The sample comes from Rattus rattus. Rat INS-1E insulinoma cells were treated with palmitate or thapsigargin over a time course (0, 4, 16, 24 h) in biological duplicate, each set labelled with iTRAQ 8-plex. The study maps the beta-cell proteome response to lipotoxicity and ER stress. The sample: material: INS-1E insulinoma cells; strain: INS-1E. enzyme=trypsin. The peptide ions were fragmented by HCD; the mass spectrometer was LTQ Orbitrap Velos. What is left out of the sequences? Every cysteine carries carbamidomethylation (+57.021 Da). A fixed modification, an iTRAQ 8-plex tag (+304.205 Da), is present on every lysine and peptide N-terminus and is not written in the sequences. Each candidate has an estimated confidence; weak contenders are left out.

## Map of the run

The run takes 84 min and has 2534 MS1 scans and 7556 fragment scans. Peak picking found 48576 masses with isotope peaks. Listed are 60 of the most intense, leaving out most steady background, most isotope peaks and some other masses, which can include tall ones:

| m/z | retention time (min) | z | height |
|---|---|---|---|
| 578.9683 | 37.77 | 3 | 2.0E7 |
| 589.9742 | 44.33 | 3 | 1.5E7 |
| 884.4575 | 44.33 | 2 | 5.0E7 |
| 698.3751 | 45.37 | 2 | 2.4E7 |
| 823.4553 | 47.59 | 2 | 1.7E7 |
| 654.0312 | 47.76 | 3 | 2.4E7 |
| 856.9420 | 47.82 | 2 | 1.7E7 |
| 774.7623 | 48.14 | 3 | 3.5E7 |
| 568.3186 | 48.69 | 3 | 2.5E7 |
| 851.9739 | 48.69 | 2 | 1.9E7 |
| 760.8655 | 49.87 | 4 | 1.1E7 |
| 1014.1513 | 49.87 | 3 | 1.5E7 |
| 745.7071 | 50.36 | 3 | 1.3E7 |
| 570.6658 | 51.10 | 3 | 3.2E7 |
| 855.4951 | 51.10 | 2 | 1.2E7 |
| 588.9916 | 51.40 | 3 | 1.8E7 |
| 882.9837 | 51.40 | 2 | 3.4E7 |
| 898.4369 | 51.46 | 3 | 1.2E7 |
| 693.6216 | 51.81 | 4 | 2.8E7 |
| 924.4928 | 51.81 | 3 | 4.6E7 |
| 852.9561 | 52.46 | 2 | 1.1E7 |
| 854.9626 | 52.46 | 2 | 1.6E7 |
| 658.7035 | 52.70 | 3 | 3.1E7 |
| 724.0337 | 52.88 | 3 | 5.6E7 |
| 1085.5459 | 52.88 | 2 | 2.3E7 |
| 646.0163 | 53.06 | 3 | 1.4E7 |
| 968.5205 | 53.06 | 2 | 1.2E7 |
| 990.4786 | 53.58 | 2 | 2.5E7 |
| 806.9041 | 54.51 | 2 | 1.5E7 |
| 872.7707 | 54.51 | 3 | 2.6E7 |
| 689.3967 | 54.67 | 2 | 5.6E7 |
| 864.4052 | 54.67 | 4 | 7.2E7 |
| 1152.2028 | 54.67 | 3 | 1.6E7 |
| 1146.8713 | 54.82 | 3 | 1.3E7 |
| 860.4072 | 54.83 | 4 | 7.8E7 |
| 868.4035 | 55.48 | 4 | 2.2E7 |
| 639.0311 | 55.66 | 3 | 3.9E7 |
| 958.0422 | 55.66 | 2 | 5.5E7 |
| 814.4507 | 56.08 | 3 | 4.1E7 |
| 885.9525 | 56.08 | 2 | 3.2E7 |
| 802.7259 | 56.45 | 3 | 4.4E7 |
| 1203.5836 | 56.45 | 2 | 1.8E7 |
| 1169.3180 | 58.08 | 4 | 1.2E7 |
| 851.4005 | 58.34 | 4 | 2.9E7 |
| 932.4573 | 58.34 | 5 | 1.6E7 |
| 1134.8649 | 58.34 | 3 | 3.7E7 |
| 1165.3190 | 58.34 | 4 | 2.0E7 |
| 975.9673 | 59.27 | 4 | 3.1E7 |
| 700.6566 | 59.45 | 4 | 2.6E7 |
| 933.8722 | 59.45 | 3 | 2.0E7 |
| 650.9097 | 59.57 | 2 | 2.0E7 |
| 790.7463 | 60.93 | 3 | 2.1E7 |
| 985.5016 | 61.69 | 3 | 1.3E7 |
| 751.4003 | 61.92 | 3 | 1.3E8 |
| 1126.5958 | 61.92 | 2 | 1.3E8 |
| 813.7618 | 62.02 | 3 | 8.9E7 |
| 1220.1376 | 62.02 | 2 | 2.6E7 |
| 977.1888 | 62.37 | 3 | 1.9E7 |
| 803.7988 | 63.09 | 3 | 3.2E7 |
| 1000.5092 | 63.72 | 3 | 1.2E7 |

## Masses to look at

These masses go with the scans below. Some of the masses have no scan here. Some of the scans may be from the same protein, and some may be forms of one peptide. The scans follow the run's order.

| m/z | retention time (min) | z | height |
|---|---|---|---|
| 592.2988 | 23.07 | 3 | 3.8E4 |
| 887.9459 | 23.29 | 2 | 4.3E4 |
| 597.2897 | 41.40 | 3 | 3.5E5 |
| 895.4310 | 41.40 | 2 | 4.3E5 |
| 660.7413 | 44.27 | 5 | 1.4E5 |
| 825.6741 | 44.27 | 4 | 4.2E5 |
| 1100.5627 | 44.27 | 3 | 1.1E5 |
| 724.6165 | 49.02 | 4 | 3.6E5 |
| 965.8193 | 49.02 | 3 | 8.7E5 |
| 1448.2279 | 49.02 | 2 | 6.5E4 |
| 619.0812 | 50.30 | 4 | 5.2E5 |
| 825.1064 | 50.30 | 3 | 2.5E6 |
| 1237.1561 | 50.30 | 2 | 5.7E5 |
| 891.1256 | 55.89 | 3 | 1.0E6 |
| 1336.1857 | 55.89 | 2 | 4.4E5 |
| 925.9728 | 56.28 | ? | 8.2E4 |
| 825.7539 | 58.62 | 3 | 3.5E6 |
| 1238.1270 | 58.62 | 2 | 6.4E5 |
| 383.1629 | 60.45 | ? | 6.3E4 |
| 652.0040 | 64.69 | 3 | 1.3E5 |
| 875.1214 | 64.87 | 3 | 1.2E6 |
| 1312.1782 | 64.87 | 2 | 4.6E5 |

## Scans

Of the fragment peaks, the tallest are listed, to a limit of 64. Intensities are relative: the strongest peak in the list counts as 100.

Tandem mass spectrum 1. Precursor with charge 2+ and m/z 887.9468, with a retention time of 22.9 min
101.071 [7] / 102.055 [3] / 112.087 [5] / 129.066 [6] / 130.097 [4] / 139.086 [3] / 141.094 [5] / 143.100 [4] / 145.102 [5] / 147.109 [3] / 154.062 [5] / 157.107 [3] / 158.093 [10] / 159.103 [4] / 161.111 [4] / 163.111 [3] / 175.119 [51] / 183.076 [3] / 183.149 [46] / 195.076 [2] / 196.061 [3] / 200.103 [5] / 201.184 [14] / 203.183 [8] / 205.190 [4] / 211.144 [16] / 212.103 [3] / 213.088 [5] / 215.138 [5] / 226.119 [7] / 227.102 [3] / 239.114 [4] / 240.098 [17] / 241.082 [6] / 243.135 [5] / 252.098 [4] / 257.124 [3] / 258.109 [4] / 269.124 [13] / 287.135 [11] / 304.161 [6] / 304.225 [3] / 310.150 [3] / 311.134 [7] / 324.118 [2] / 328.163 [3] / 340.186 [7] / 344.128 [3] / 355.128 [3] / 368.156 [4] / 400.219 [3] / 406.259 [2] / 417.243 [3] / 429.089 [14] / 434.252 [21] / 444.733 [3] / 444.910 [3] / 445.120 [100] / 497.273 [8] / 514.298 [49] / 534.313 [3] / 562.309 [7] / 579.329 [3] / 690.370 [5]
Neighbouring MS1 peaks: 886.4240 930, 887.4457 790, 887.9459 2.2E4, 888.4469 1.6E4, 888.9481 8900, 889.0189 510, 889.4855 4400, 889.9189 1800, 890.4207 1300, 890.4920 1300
Proposed peptides:
  EQQAQQEDPIER - 99%
Peak assignments: 101.07 [immonium Q], 102.06 [immonium E], 112.09 [immonium R-NH3], 157.11 [y1-H2O], 158.09 [y1-NH3], 175.12 [y1], 287.14 [y2-NH3], 304.16 [y2], 328.16 [QQA internal], 340.19 [PIE internal], 400.22 [y3-NH3], 406.26 [a1], 417.24 [y3], 434.25 [b1], 497.27 [y4-NH3], 514.30 [y4], 534.31 [a2], 562.31 [b2], 690.37 [b3]

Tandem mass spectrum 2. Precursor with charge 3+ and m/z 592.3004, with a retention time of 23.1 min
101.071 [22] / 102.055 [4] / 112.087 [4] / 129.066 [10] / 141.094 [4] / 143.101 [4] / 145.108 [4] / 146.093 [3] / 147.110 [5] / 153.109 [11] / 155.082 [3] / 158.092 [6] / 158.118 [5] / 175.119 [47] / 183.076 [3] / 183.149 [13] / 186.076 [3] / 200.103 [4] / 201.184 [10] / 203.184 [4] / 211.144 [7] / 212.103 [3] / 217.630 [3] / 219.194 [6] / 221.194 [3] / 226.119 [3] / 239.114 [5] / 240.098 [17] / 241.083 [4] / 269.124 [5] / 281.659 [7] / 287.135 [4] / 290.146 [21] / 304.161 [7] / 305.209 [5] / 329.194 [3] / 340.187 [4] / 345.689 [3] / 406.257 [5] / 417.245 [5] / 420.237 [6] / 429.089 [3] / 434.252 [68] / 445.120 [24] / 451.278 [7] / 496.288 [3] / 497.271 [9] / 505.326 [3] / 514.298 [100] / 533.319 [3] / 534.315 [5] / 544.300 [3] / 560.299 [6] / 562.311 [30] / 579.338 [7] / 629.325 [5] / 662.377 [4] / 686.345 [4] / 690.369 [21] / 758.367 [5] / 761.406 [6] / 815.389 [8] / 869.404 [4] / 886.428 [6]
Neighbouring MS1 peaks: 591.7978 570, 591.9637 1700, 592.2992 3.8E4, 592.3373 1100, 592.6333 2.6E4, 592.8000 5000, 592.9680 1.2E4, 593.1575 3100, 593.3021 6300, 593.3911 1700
Same neutral mass as scan 1, at another charge and at about the same time. Shared peaks include that scan's b1, b2, b3, y1, y2, y3 and y4.
Proposed peptides:
  EQQAQQEDPIER - 99%
Peak assignments: 101.07 [immonium Q], 102.06 [immonium E], 112.09 [immonium R-NH3], 158.09 [y1-NH3], 175.12 [y1], 183.15 [PI-CO internal], 200.10 [QA internal], 211.14 [PI internal], 287.14 [y2-NH3], 304.16 [y2], 305.21 [whole tag], 340.19 [PIE internal], 406.26 [a1], 417.25 [y3], 434.25 [b1], 496.29 [y4-H2O], 497.27 [y4-NH3], 514.30 [y4], 534.32 [a2], 544.30 [b2-H2O], 562.31 [b2], 629.33 [y5], 662.38 [a3], 690.37 [b3], 758.37 [y6], 761.41 [b4], 869.40 [y7-NH3], 886.43 [y7]

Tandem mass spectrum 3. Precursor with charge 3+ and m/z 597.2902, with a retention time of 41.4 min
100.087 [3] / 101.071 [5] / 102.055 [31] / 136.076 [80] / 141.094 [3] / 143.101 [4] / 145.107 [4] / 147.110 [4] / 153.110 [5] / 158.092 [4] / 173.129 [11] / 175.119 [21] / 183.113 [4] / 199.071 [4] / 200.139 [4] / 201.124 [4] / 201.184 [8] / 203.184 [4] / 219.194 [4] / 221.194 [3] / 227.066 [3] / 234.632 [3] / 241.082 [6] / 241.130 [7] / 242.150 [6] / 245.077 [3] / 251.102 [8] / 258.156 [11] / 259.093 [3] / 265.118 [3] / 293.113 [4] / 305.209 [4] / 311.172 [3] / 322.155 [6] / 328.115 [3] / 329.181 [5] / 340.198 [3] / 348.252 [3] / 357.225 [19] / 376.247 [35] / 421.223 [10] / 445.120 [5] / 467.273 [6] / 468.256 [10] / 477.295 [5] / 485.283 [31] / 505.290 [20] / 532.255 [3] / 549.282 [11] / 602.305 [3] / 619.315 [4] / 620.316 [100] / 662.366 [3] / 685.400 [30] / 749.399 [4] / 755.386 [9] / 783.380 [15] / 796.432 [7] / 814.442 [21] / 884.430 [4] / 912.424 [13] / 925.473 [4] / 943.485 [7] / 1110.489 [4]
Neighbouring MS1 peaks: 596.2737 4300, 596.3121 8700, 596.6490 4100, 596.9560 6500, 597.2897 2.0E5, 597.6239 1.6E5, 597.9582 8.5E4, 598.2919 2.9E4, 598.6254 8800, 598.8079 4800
Proposed peptides:
  AEDYEESLQVM[Oxidation]R - 99%
Peak assignments: 101.07 [immonium Q], 102.06 [immonium E], 136.08 [immonium Y], 158.09 [y1-NH3], 173.13 [SL-CO internal], 175.12 [y1], 183.11 [SL-H2O internal], 201.12 [SL internal], 227.07 [ED-H2O internal], 241.08 [EE-H2O internal], 242.15 [LQ internal], 245.08 [ED internal], 258.16 [y2-CH4SO], 259.09 [EE internal], 265.12 [YE-CO internal], 293.11 [YE internal], 305.21 [whole tag], 311.17 [SLQ-H2O internal], 322.16 [y2], 329.18 [SLQ internal], 348.25 [a1], 357.23 [y3-CH4SO], 376.25 [b1], 421.22 [y3], 477.30 [a2], 485.28 [y4-CH4SO], 505.29 [b2], 532.26 [y4-NH3], 549.28 [y4], 602.31 [b3-H2O], 620.32 [b3], 662.37 [y5], 685.40 [y6-CH4SO], 749.40 [y6], 755.39 [a4], 783.38 [b4], 814.44 [y7-CH4SO], 884.43 [a5], 912.42 [b5], 943.49 [y8-CH4SO], 1110.49 [b7-H2O]

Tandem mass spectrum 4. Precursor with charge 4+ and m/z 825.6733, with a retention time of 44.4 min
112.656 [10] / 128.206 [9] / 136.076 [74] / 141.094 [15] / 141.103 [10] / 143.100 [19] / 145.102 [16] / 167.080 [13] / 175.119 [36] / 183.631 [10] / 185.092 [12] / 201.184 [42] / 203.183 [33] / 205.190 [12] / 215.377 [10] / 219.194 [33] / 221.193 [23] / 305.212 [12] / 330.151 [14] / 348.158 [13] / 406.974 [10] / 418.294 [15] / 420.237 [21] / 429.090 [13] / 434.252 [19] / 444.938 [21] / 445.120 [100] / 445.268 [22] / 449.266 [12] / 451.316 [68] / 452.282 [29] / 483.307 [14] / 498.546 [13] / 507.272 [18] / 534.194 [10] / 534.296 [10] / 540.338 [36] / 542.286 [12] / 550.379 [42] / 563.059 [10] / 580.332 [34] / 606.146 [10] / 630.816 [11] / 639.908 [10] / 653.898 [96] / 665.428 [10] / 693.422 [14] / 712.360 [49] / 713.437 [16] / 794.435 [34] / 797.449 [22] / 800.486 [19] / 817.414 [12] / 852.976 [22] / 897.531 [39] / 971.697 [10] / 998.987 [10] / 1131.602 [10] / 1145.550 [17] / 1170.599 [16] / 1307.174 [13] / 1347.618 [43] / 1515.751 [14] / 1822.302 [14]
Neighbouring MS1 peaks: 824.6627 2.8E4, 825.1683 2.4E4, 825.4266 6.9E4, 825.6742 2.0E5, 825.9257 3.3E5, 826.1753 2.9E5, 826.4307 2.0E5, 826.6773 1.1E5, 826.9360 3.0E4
Proposed peptides:
  DKLNINPEDGM[Oxidation]ADYSDPSYVK - 99%
Peak assignments: 136.08 [immonium Y], 305.21 [whole tag], 348.16 [PSY internal], 420.24 [b1], 449.27 [y5²⁺], 451.32 [y1], 483.31 [b3²⁺], 540.34 [b4²⁺], 550.38 [y2], 653.90 [b6²⁺], 693.42 [b7-H2O²⁺], 713.44 [y3], 800.49 [y4], 852.98 [b10²⁺], 897.53 [y5]

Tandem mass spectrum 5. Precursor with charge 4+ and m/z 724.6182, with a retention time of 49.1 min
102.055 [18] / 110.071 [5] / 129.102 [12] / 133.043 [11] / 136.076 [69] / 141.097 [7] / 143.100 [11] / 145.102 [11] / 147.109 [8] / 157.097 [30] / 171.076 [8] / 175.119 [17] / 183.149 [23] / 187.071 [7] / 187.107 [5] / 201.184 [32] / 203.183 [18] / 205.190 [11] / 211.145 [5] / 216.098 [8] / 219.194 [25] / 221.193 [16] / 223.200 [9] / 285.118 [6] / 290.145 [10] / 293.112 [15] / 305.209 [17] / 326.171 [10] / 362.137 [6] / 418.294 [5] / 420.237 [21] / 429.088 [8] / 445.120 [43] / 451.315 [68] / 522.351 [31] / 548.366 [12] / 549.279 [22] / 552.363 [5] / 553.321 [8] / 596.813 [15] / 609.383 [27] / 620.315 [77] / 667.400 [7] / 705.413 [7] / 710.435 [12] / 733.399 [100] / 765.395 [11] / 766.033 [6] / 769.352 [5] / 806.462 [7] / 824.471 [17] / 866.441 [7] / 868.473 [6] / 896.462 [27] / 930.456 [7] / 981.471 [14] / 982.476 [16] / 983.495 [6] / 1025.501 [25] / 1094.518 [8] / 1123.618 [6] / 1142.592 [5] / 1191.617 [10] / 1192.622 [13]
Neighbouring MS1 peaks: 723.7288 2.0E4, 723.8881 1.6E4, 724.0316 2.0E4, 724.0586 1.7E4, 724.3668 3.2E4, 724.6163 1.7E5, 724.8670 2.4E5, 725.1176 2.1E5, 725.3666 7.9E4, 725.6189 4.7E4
Proposed peptides:
  DEAIYECTATNSLGEINTSAK - 99%
Peak assignments: 102.06 [immonium E], 133.04 [immonium C(cam)], 136.08 [immonium Y], 187.07 [GE internal], 216.10 [TN internal], 293.11 [YE internal], 305.21 [whole tag], 420.24 [b1], 451.32 [y1], 522.35 [y2], 549.28 [b2], 609.38 [y3], 620.32 [b3], 705.41 [a4], 710.44 [y4], 733.40 [b4], 806.46 [y5-H2O], 824.47 [y5], 868.47 [a5], 896.46 [b5], 1025.50 [b6], 1123.62 [y8]

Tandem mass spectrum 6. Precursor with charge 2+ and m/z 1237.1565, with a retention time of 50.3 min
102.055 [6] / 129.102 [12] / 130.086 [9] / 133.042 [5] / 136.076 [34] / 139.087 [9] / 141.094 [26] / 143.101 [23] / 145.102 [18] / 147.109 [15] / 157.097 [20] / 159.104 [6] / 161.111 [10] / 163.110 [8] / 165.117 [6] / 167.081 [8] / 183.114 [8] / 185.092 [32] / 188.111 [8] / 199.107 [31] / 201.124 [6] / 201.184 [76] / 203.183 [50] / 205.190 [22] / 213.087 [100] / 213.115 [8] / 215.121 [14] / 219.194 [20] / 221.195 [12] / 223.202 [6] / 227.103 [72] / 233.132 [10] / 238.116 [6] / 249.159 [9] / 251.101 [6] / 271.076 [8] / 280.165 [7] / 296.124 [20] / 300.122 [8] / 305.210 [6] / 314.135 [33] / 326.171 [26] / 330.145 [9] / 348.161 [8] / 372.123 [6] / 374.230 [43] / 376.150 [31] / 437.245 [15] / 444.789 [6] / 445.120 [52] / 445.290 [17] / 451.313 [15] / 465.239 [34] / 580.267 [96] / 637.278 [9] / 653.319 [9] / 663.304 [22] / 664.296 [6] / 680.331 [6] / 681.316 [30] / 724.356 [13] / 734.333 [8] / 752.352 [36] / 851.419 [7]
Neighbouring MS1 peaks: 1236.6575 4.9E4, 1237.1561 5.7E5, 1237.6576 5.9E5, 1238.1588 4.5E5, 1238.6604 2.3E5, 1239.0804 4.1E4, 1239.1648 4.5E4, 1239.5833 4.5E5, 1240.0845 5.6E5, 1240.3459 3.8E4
Proposed peptides:
  CDTAVGTPDYISPEVLK - 90%
Peak assignments: 102.06 [immonium E], 133.04 [immonium C(cam)], 136.08 [immonium Y], 296.12 [TPD-H2O internal], 305.21 [whole tag], 314.14 [TPD internal], 326.17 [PEV internal], 376.15 [PDY internal], 437.25 [a1], 451.31 [y1], 465.24 [b1], 580.27 [b2], 653.32 [a3], 663.30 [b3-H2O], 681.32 [b3], 724.36 [a4], 734.33 [b4-H2O], 752.35 [b4], 851.42 [b5]

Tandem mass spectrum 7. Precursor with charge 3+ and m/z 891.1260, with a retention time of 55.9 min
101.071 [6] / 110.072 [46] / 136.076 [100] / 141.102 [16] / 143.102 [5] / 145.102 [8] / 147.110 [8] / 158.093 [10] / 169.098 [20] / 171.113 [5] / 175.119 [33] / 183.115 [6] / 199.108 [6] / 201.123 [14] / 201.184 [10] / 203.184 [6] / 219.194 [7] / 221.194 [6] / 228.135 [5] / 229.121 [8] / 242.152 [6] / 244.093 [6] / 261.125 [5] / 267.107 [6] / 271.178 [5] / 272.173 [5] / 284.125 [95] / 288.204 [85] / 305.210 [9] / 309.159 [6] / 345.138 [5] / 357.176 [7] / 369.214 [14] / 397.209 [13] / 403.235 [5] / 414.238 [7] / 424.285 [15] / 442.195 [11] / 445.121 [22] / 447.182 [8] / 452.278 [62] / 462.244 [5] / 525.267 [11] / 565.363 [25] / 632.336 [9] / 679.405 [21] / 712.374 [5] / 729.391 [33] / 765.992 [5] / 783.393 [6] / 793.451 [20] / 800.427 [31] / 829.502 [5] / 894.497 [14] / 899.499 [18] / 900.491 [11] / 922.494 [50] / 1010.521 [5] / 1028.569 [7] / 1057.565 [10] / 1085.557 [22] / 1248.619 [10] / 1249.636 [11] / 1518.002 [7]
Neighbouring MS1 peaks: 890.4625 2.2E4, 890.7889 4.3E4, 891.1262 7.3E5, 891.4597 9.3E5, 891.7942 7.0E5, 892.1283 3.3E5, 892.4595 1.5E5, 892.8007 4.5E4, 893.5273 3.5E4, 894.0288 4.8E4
Proposed peptides:
  FINNEYYPADLQVAPTQDLR - 99%
Peak assignments: 101.07 [immonium Q], 136.08 [immonium Y], 141.10 [PA-CO internal], 158.09 [y1-NH3], 169.10 [PA internal], 171.11 [VA internal], 175.12 [y1], 199.11 [PT internal], 201.12 [DL-CO internal], 228.14 [IN internal], 229.12 [DL internal], 242.15 [LQ internal], 244.09 [NE internal], 261.13 [YP internal], 271.18 [y2-NH3], 284.13 [PAD internal], 288.20 [y2], 305.21 [whole tag], 345.14 [TQD internal], 357.18 [DLQ internal], 369.21 [VAPT internal], 397.21 [PADL internal], 403.24 [y3], 424.29 [a1], 442.20 [PTQD internal], 447.18 [YPAD internal], 452.28 [b1], 525.27 [PADLQ internal], 565.36 [b2], 632.34 [y5], 679.41 [b3], 712.37 [y13²⁺], 729.39 [y6], 783.39 [y7-NH3], 793.45 [b4], 800.43 [y7], 894.50 [a5], 899.50 [y8], 900.49 [y8 13C], 922.49 [b5], 1010.52 [y9-NH3], 1057.57 [a6], 1085.56 [b6], 1248.62 [b7], 1249.64 [b7 13C]

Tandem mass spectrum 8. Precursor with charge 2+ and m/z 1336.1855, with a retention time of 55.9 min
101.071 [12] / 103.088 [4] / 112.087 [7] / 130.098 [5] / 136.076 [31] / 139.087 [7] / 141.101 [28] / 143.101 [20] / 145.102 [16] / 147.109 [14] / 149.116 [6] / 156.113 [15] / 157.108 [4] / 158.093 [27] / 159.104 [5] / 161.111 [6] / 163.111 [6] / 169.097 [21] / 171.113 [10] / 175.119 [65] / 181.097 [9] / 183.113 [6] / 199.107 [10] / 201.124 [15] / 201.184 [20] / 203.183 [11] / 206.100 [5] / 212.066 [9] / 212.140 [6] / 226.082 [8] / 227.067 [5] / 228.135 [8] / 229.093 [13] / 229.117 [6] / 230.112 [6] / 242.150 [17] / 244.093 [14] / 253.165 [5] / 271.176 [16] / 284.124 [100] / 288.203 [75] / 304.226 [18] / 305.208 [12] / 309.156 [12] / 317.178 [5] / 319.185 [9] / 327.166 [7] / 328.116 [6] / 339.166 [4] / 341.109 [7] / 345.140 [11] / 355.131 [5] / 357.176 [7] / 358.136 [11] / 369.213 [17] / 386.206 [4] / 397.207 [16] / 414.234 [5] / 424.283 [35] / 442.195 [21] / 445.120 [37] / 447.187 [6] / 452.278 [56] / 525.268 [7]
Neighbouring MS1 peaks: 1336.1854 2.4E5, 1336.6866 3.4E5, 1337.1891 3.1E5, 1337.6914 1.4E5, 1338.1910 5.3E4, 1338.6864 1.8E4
Same neutral mass as scan 7, in a different charge state and at about the same time. Shared peaks include scan 7's b1, y1 and y2.
Proposed peptides:
  FINNEYYPADLQVAPTQDLR - 60%
  something unlisted - 40%
Peak assignments: 101.07 [immonium Q], 112.09 [immonium R-NH3], 136.08 [immonium Y], 157.11 [y1-H2O], 158.09 [y1-NH3], 175.12 [y1], 271.18 [y2-NH3], 284.12 [PAD internal], 288.20 [y2], 305.21 [whole tag], 309.16 [PTQ-H2O internal], 327.17 [PTQ internal], 345.14 [TQD internal], 357.18 [DLQ internal], 358.14 [NNE internal], 369.21 [VAPT internal], 386.21 [y3-NH3], 397.21 [PADL internal], 424.28 [a1], 442.20 [PTQD internal], 447.19 [YPAD internal], 452.28 [b1], 525.27 [PADLQ internal]

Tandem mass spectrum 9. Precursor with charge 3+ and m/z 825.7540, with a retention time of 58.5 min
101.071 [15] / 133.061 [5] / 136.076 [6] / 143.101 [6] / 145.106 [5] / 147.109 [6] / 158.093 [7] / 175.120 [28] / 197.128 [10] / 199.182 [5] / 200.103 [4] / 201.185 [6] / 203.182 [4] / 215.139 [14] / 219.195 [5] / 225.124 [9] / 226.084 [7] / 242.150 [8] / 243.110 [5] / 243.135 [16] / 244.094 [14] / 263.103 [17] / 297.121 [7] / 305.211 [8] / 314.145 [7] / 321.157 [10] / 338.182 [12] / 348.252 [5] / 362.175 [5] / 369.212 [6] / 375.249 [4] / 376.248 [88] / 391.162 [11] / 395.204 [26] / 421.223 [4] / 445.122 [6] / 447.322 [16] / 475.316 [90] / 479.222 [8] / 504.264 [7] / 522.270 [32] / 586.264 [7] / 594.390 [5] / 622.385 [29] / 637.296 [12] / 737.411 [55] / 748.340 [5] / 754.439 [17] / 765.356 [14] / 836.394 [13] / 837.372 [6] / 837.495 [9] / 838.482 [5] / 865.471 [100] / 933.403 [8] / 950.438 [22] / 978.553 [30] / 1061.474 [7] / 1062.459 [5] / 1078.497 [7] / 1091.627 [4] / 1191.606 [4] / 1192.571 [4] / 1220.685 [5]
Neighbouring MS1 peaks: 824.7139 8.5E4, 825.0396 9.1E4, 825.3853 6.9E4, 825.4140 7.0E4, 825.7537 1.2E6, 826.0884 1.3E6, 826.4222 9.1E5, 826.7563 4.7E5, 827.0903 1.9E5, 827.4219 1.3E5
Proposed peptides:
  AVFDQIIELQNAQDTM[Oxidation]YR - 99%
Peak assignments: 101.07 [immonium Q], 136.08 [immonium Y], 158.09 [y1-NH3], 175.12 [y1], 200.10 [AQ internal], 215.14 [IE-CO internal], 225.12 [IE-H2O internal], 242.15 [QI internal], 243.11 [y3²⁺], 243.14 [IE internal], 244.09 [DQ internal], 263.10 [FD internal], 305.21 [whole tag], 314.15 [QNA internal], 321.16 [y2-NH3], 338.18 [y2], 348.25 [a1], 362.18 [VFD internal], 376.25 [b1], 391.16 [FDQ internal], 421.22 [y3-CH4SO], 447.32 [a2], 475.32 [b2], 522.27 [y4-CH4SO], 586.26 [y4], 594.39 [a3], 622.39 [b3], 637.30 [y5-CH4SO], 737.41 [b4], 765.36 [y6-CH4SO], 836.39 [y7-CH4SO], 865.47 [b5], 950.44 [y8-CH4SO], 978.55 [b6], 1078.50 [y9-CH4SO], 1091.63 [b7], 1220.69 [b8]

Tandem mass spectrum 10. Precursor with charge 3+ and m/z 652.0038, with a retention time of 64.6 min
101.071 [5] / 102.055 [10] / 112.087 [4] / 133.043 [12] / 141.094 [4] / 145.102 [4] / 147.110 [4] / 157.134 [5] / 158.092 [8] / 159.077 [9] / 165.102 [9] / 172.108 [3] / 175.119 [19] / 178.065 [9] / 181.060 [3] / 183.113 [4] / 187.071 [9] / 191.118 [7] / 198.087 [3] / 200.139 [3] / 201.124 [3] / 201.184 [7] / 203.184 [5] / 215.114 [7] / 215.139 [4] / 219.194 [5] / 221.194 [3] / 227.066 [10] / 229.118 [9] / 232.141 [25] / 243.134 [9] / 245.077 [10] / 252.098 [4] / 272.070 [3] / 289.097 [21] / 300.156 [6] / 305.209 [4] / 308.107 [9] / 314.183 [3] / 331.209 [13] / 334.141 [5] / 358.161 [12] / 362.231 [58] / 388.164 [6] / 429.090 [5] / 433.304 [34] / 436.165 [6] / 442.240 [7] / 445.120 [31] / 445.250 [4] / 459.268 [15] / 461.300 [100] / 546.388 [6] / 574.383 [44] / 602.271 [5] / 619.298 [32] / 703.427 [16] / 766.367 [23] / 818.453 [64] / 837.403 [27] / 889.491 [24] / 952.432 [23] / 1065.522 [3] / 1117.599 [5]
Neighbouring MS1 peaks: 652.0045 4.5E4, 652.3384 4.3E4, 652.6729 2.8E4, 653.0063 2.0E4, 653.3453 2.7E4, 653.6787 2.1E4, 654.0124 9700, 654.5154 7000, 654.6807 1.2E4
Proposed peptides:
  GVLEDALDAFCQVGR - 99%
Peak assignments: 101.07 [immonium Q], 102.06 [immonium E], 112.09 [immonium R-NH3], 133.04 [immonium C(cam)], 158.09 [y1-NH3], 159.08 [DA-CO internal], 175.12 [y1], 187.07 [DA internal], 201.12 [LD-CO internal], 215.11 [y2-NH3], 215.14 [LE-CO internal], 227.07 [ED-H2O internal], 229.12 [LD internal], 232.14 [y2], 243.13 [LE internal], 245.08 [ED internal], 289.10 [CQ internal], 300.16 [DAL internal], 305.21 [whole tag], 308.11 [FC internal], 314.18 [y3-NH3], 331.21 [y3], 334.14 [DAF internal], 358.16 [LED internal], 362.23 [b1], 388.16 [CQV internal], 433.30 [a2], 436.17 [FCQ internal], 442.24 [y4-NH3], 459.27 [y4], 461.30 [b2], 546.39 [a3], 574.38 [b3], 602.27 [y5-NH3], 619.30 [y5], 703.43 [b4], 766.37 [y6], 818.45 [b5], 837.40 [y7], 889.49 [b6], 952.43 [y8], 1065.52 [y9], 1117.60 [b8]

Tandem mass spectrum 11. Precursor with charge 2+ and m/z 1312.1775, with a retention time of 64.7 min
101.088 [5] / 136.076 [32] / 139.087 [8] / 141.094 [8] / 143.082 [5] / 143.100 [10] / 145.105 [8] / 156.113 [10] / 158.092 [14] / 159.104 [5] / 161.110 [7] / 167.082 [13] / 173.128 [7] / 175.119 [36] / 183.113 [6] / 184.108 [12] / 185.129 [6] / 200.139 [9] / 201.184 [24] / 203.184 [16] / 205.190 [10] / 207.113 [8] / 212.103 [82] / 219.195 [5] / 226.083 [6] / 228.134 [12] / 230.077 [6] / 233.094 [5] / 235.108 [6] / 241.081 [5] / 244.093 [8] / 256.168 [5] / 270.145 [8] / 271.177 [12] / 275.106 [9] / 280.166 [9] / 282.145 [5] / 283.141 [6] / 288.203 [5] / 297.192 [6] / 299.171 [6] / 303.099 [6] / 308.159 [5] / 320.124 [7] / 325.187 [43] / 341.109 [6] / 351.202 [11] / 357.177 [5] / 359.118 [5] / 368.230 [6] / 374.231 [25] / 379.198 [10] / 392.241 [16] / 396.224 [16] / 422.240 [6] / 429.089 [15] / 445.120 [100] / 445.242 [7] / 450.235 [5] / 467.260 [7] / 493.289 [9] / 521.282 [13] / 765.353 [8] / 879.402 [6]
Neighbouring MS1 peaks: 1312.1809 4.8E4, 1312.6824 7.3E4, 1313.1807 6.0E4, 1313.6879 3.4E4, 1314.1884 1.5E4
Proposed peptides:
  SEEDNELNLPNLAAAYSSILR - 90%
Peak assignments: 136.08 [immonium Y], 158.09 [y1-NH3], 175.12 [y1], 271.18 [y2-NH3], 288.20 [y2], 392.24 [b1], 493.29 [a2], 521.28 [b2], 765.35 [b4], 879.40 [b5]

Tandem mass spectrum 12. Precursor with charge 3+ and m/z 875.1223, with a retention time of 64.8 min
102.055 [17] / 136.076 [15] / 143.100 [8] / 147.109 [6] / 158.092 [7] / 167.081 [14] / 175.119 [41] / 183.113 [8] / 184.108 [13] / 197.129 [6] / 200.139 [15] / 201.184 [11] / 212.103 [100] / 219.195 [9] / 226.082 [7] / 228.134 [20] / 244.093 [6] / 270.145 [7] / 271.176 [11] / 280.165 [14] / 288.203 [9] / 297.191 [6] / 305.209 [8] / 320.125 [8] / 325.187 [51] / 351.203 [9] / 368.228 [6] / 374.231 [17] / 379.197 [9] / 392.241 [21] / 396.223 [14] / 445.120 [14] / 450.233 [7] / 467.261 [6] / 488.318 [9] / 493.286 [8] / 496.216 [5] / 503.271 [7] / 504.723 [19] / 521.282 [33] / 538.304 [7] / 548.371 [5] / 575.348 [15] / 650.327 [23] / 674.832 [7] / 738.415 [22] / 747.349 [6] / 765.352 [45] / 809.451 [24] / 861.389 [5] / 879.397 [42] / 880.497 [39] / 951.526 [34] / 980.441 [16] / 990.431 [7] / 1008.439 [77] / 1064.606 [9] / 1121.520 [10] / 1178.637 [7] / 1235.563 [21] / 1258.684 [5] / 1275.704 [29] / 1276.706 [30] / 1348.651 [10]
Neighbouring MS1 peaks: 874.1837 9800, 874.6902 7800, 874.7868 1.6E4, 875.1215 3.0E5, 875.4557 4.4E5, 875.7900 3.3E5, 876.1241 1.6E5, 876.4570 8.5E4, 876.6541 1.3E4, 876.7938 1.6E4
The same neutral mass as scan 11, in a different charge state and at about the same time. The peaks in common include that scan's b1, b2, b4, b5, y1 and y2.
Proposed peptides:
  SEEDNELNLPNLAAAYSSILR - 99%
Peak assignments: 102.06 [immonium E], 136.08 [immonium Y], 158.09 [y1-NH3], 175.12 [y1], 184.11 [PN-CO internal], 200.14 [LN-CO internal], 212.10 [PN internal], 226.08 [NE-H2O internal], 228.13 [LN internal], 244.09 [NE internal], 271.18 [y2-NH3], 288.20 [y2], 305.21 [whole tag], 325.19 [NLP internal], 392.24 [b1], 396.22 [y7-H2O²⁺], 467.26 [y9-H2O²⁺], 488.32 [y4], 493.29 [a2], 503.27 [b2-H2O], 521.28 [b2], 538.30 [PNLAAA internal], 575.35 [y5], 650.33 [b3], 738.42 [y6], 747.35 [b4-H2O], 765.35 [b4], 809.45 [y7], 861.39 [b5-H2O], 879.40 [b5], 880.50 [y8], 951.53 [y9], 980.44 [a6], 990.43 [b6-H2O], 1008.44 [b6], 1064.61 [y10], 1121.52 [b7], 1178.64 [y11], 1235.56 [b8], 1258.68 [y12-NH3], 1275.70 [y12], 1276.71 [y12 13C], 1348.65 [b9]

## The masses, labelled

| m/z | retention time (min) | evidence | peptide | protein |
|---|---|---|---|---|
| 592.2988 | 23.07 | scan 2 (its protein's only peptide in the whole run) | EQQAQQEDPIER | Rabgap1 (rests on one peptide) |
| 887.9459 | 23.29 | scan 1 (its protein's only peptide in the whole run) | EQQAQQEDPIER | Rabgap1 (rests on one peptide) |
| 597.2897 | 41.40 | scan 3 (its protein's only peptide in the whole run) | AEDYEESLQVM[Oxidation]R | Kif23 (rests on one peptide) |
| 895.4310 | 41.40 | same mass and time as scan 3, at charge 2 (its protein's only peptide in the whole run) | AEDYEESLQVM[Oxidation]R | Kif23 (rests on one peptide) |
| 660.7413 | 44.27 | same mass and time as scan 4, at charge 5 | DKLNINPEDGM[Oxidation]ADYSDPSYVK | Cdc5l |
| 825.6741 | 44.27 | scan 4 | DKLNINPEDGM[Oxidation]ADYSDPSYVK | Cdc5l |
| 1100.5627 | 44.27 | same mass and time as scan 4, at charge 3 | DKLNINPEDGM[Oxidation]ADYSDPSYVK | Cdc5l |
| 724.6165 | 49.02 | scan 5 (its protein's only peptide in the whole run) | DEAIYECTATNSLGEINTSAK | Ptprf (rests on one peptide) |
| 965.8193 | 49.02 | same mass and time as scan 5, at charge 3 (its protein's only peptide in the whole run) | DEAIYECTATNSLGEINTSAK | Ptprf (rests on one peptide) |
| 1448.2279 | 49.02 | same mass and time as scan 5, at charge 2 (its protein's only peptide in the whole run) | DEAIYECTATNSLGEINTSAK | Ptprf (rests on one peptide) |
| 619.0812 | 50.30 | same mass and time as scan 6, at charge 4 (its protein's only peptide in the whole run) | CDTAVGTPDYISPEVLK | Rock1 (or a close relative) (rests on one peptide) |
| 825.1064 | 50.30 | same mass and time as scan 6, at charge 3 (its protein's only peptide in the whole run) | CDTAVGTPDYISPEVLK | Rock1 (or a close relative) (rests on one peptide) |
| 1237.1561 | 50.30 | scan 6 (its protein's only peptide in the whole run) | CDTAVGTPDYISPEVLK | Rock1 (or a close relative) (rests on one peptide) |
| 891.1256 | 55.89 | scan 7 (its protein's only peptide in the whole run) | FINNEYYPADLQVAPTQDLR | Utp20 (rests on one peptide) |
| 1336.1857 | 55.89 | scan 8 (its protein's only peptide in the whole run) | FINNEYYPADLQVAPTQDLR (uncertain) | Utp20, if the peptide is right (rests on one peptide) |
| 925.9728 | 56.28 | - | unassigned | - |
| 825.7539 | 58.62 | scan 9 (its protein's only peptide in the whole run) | AVFDQIIELQNAQDTM[Oxidation]YR | Tubgcp3 (rests on one peptide) |
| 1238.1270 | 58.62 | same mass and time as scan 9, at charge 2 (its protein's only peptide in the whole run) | AVFDQIIELQNAQDTM[Oxidation]YR | Tubgcp3 (rests on one peptide) |
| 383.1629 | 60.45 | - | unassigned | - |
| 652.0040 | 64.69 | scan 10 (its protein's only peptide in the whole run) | GVLEDALDAFCQVGR | Slc35f6 (rests on one peptide) |
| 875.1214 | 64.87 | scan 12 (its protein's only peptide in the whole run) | SEEDNELNLPNLAAAYSSILR | Gch1 (rests on one peptide) |
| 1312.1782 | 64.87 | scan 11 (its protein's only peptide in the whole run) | SEEDNELNLPNLAAAYSSILR | Gch1 (rests on one peptide) |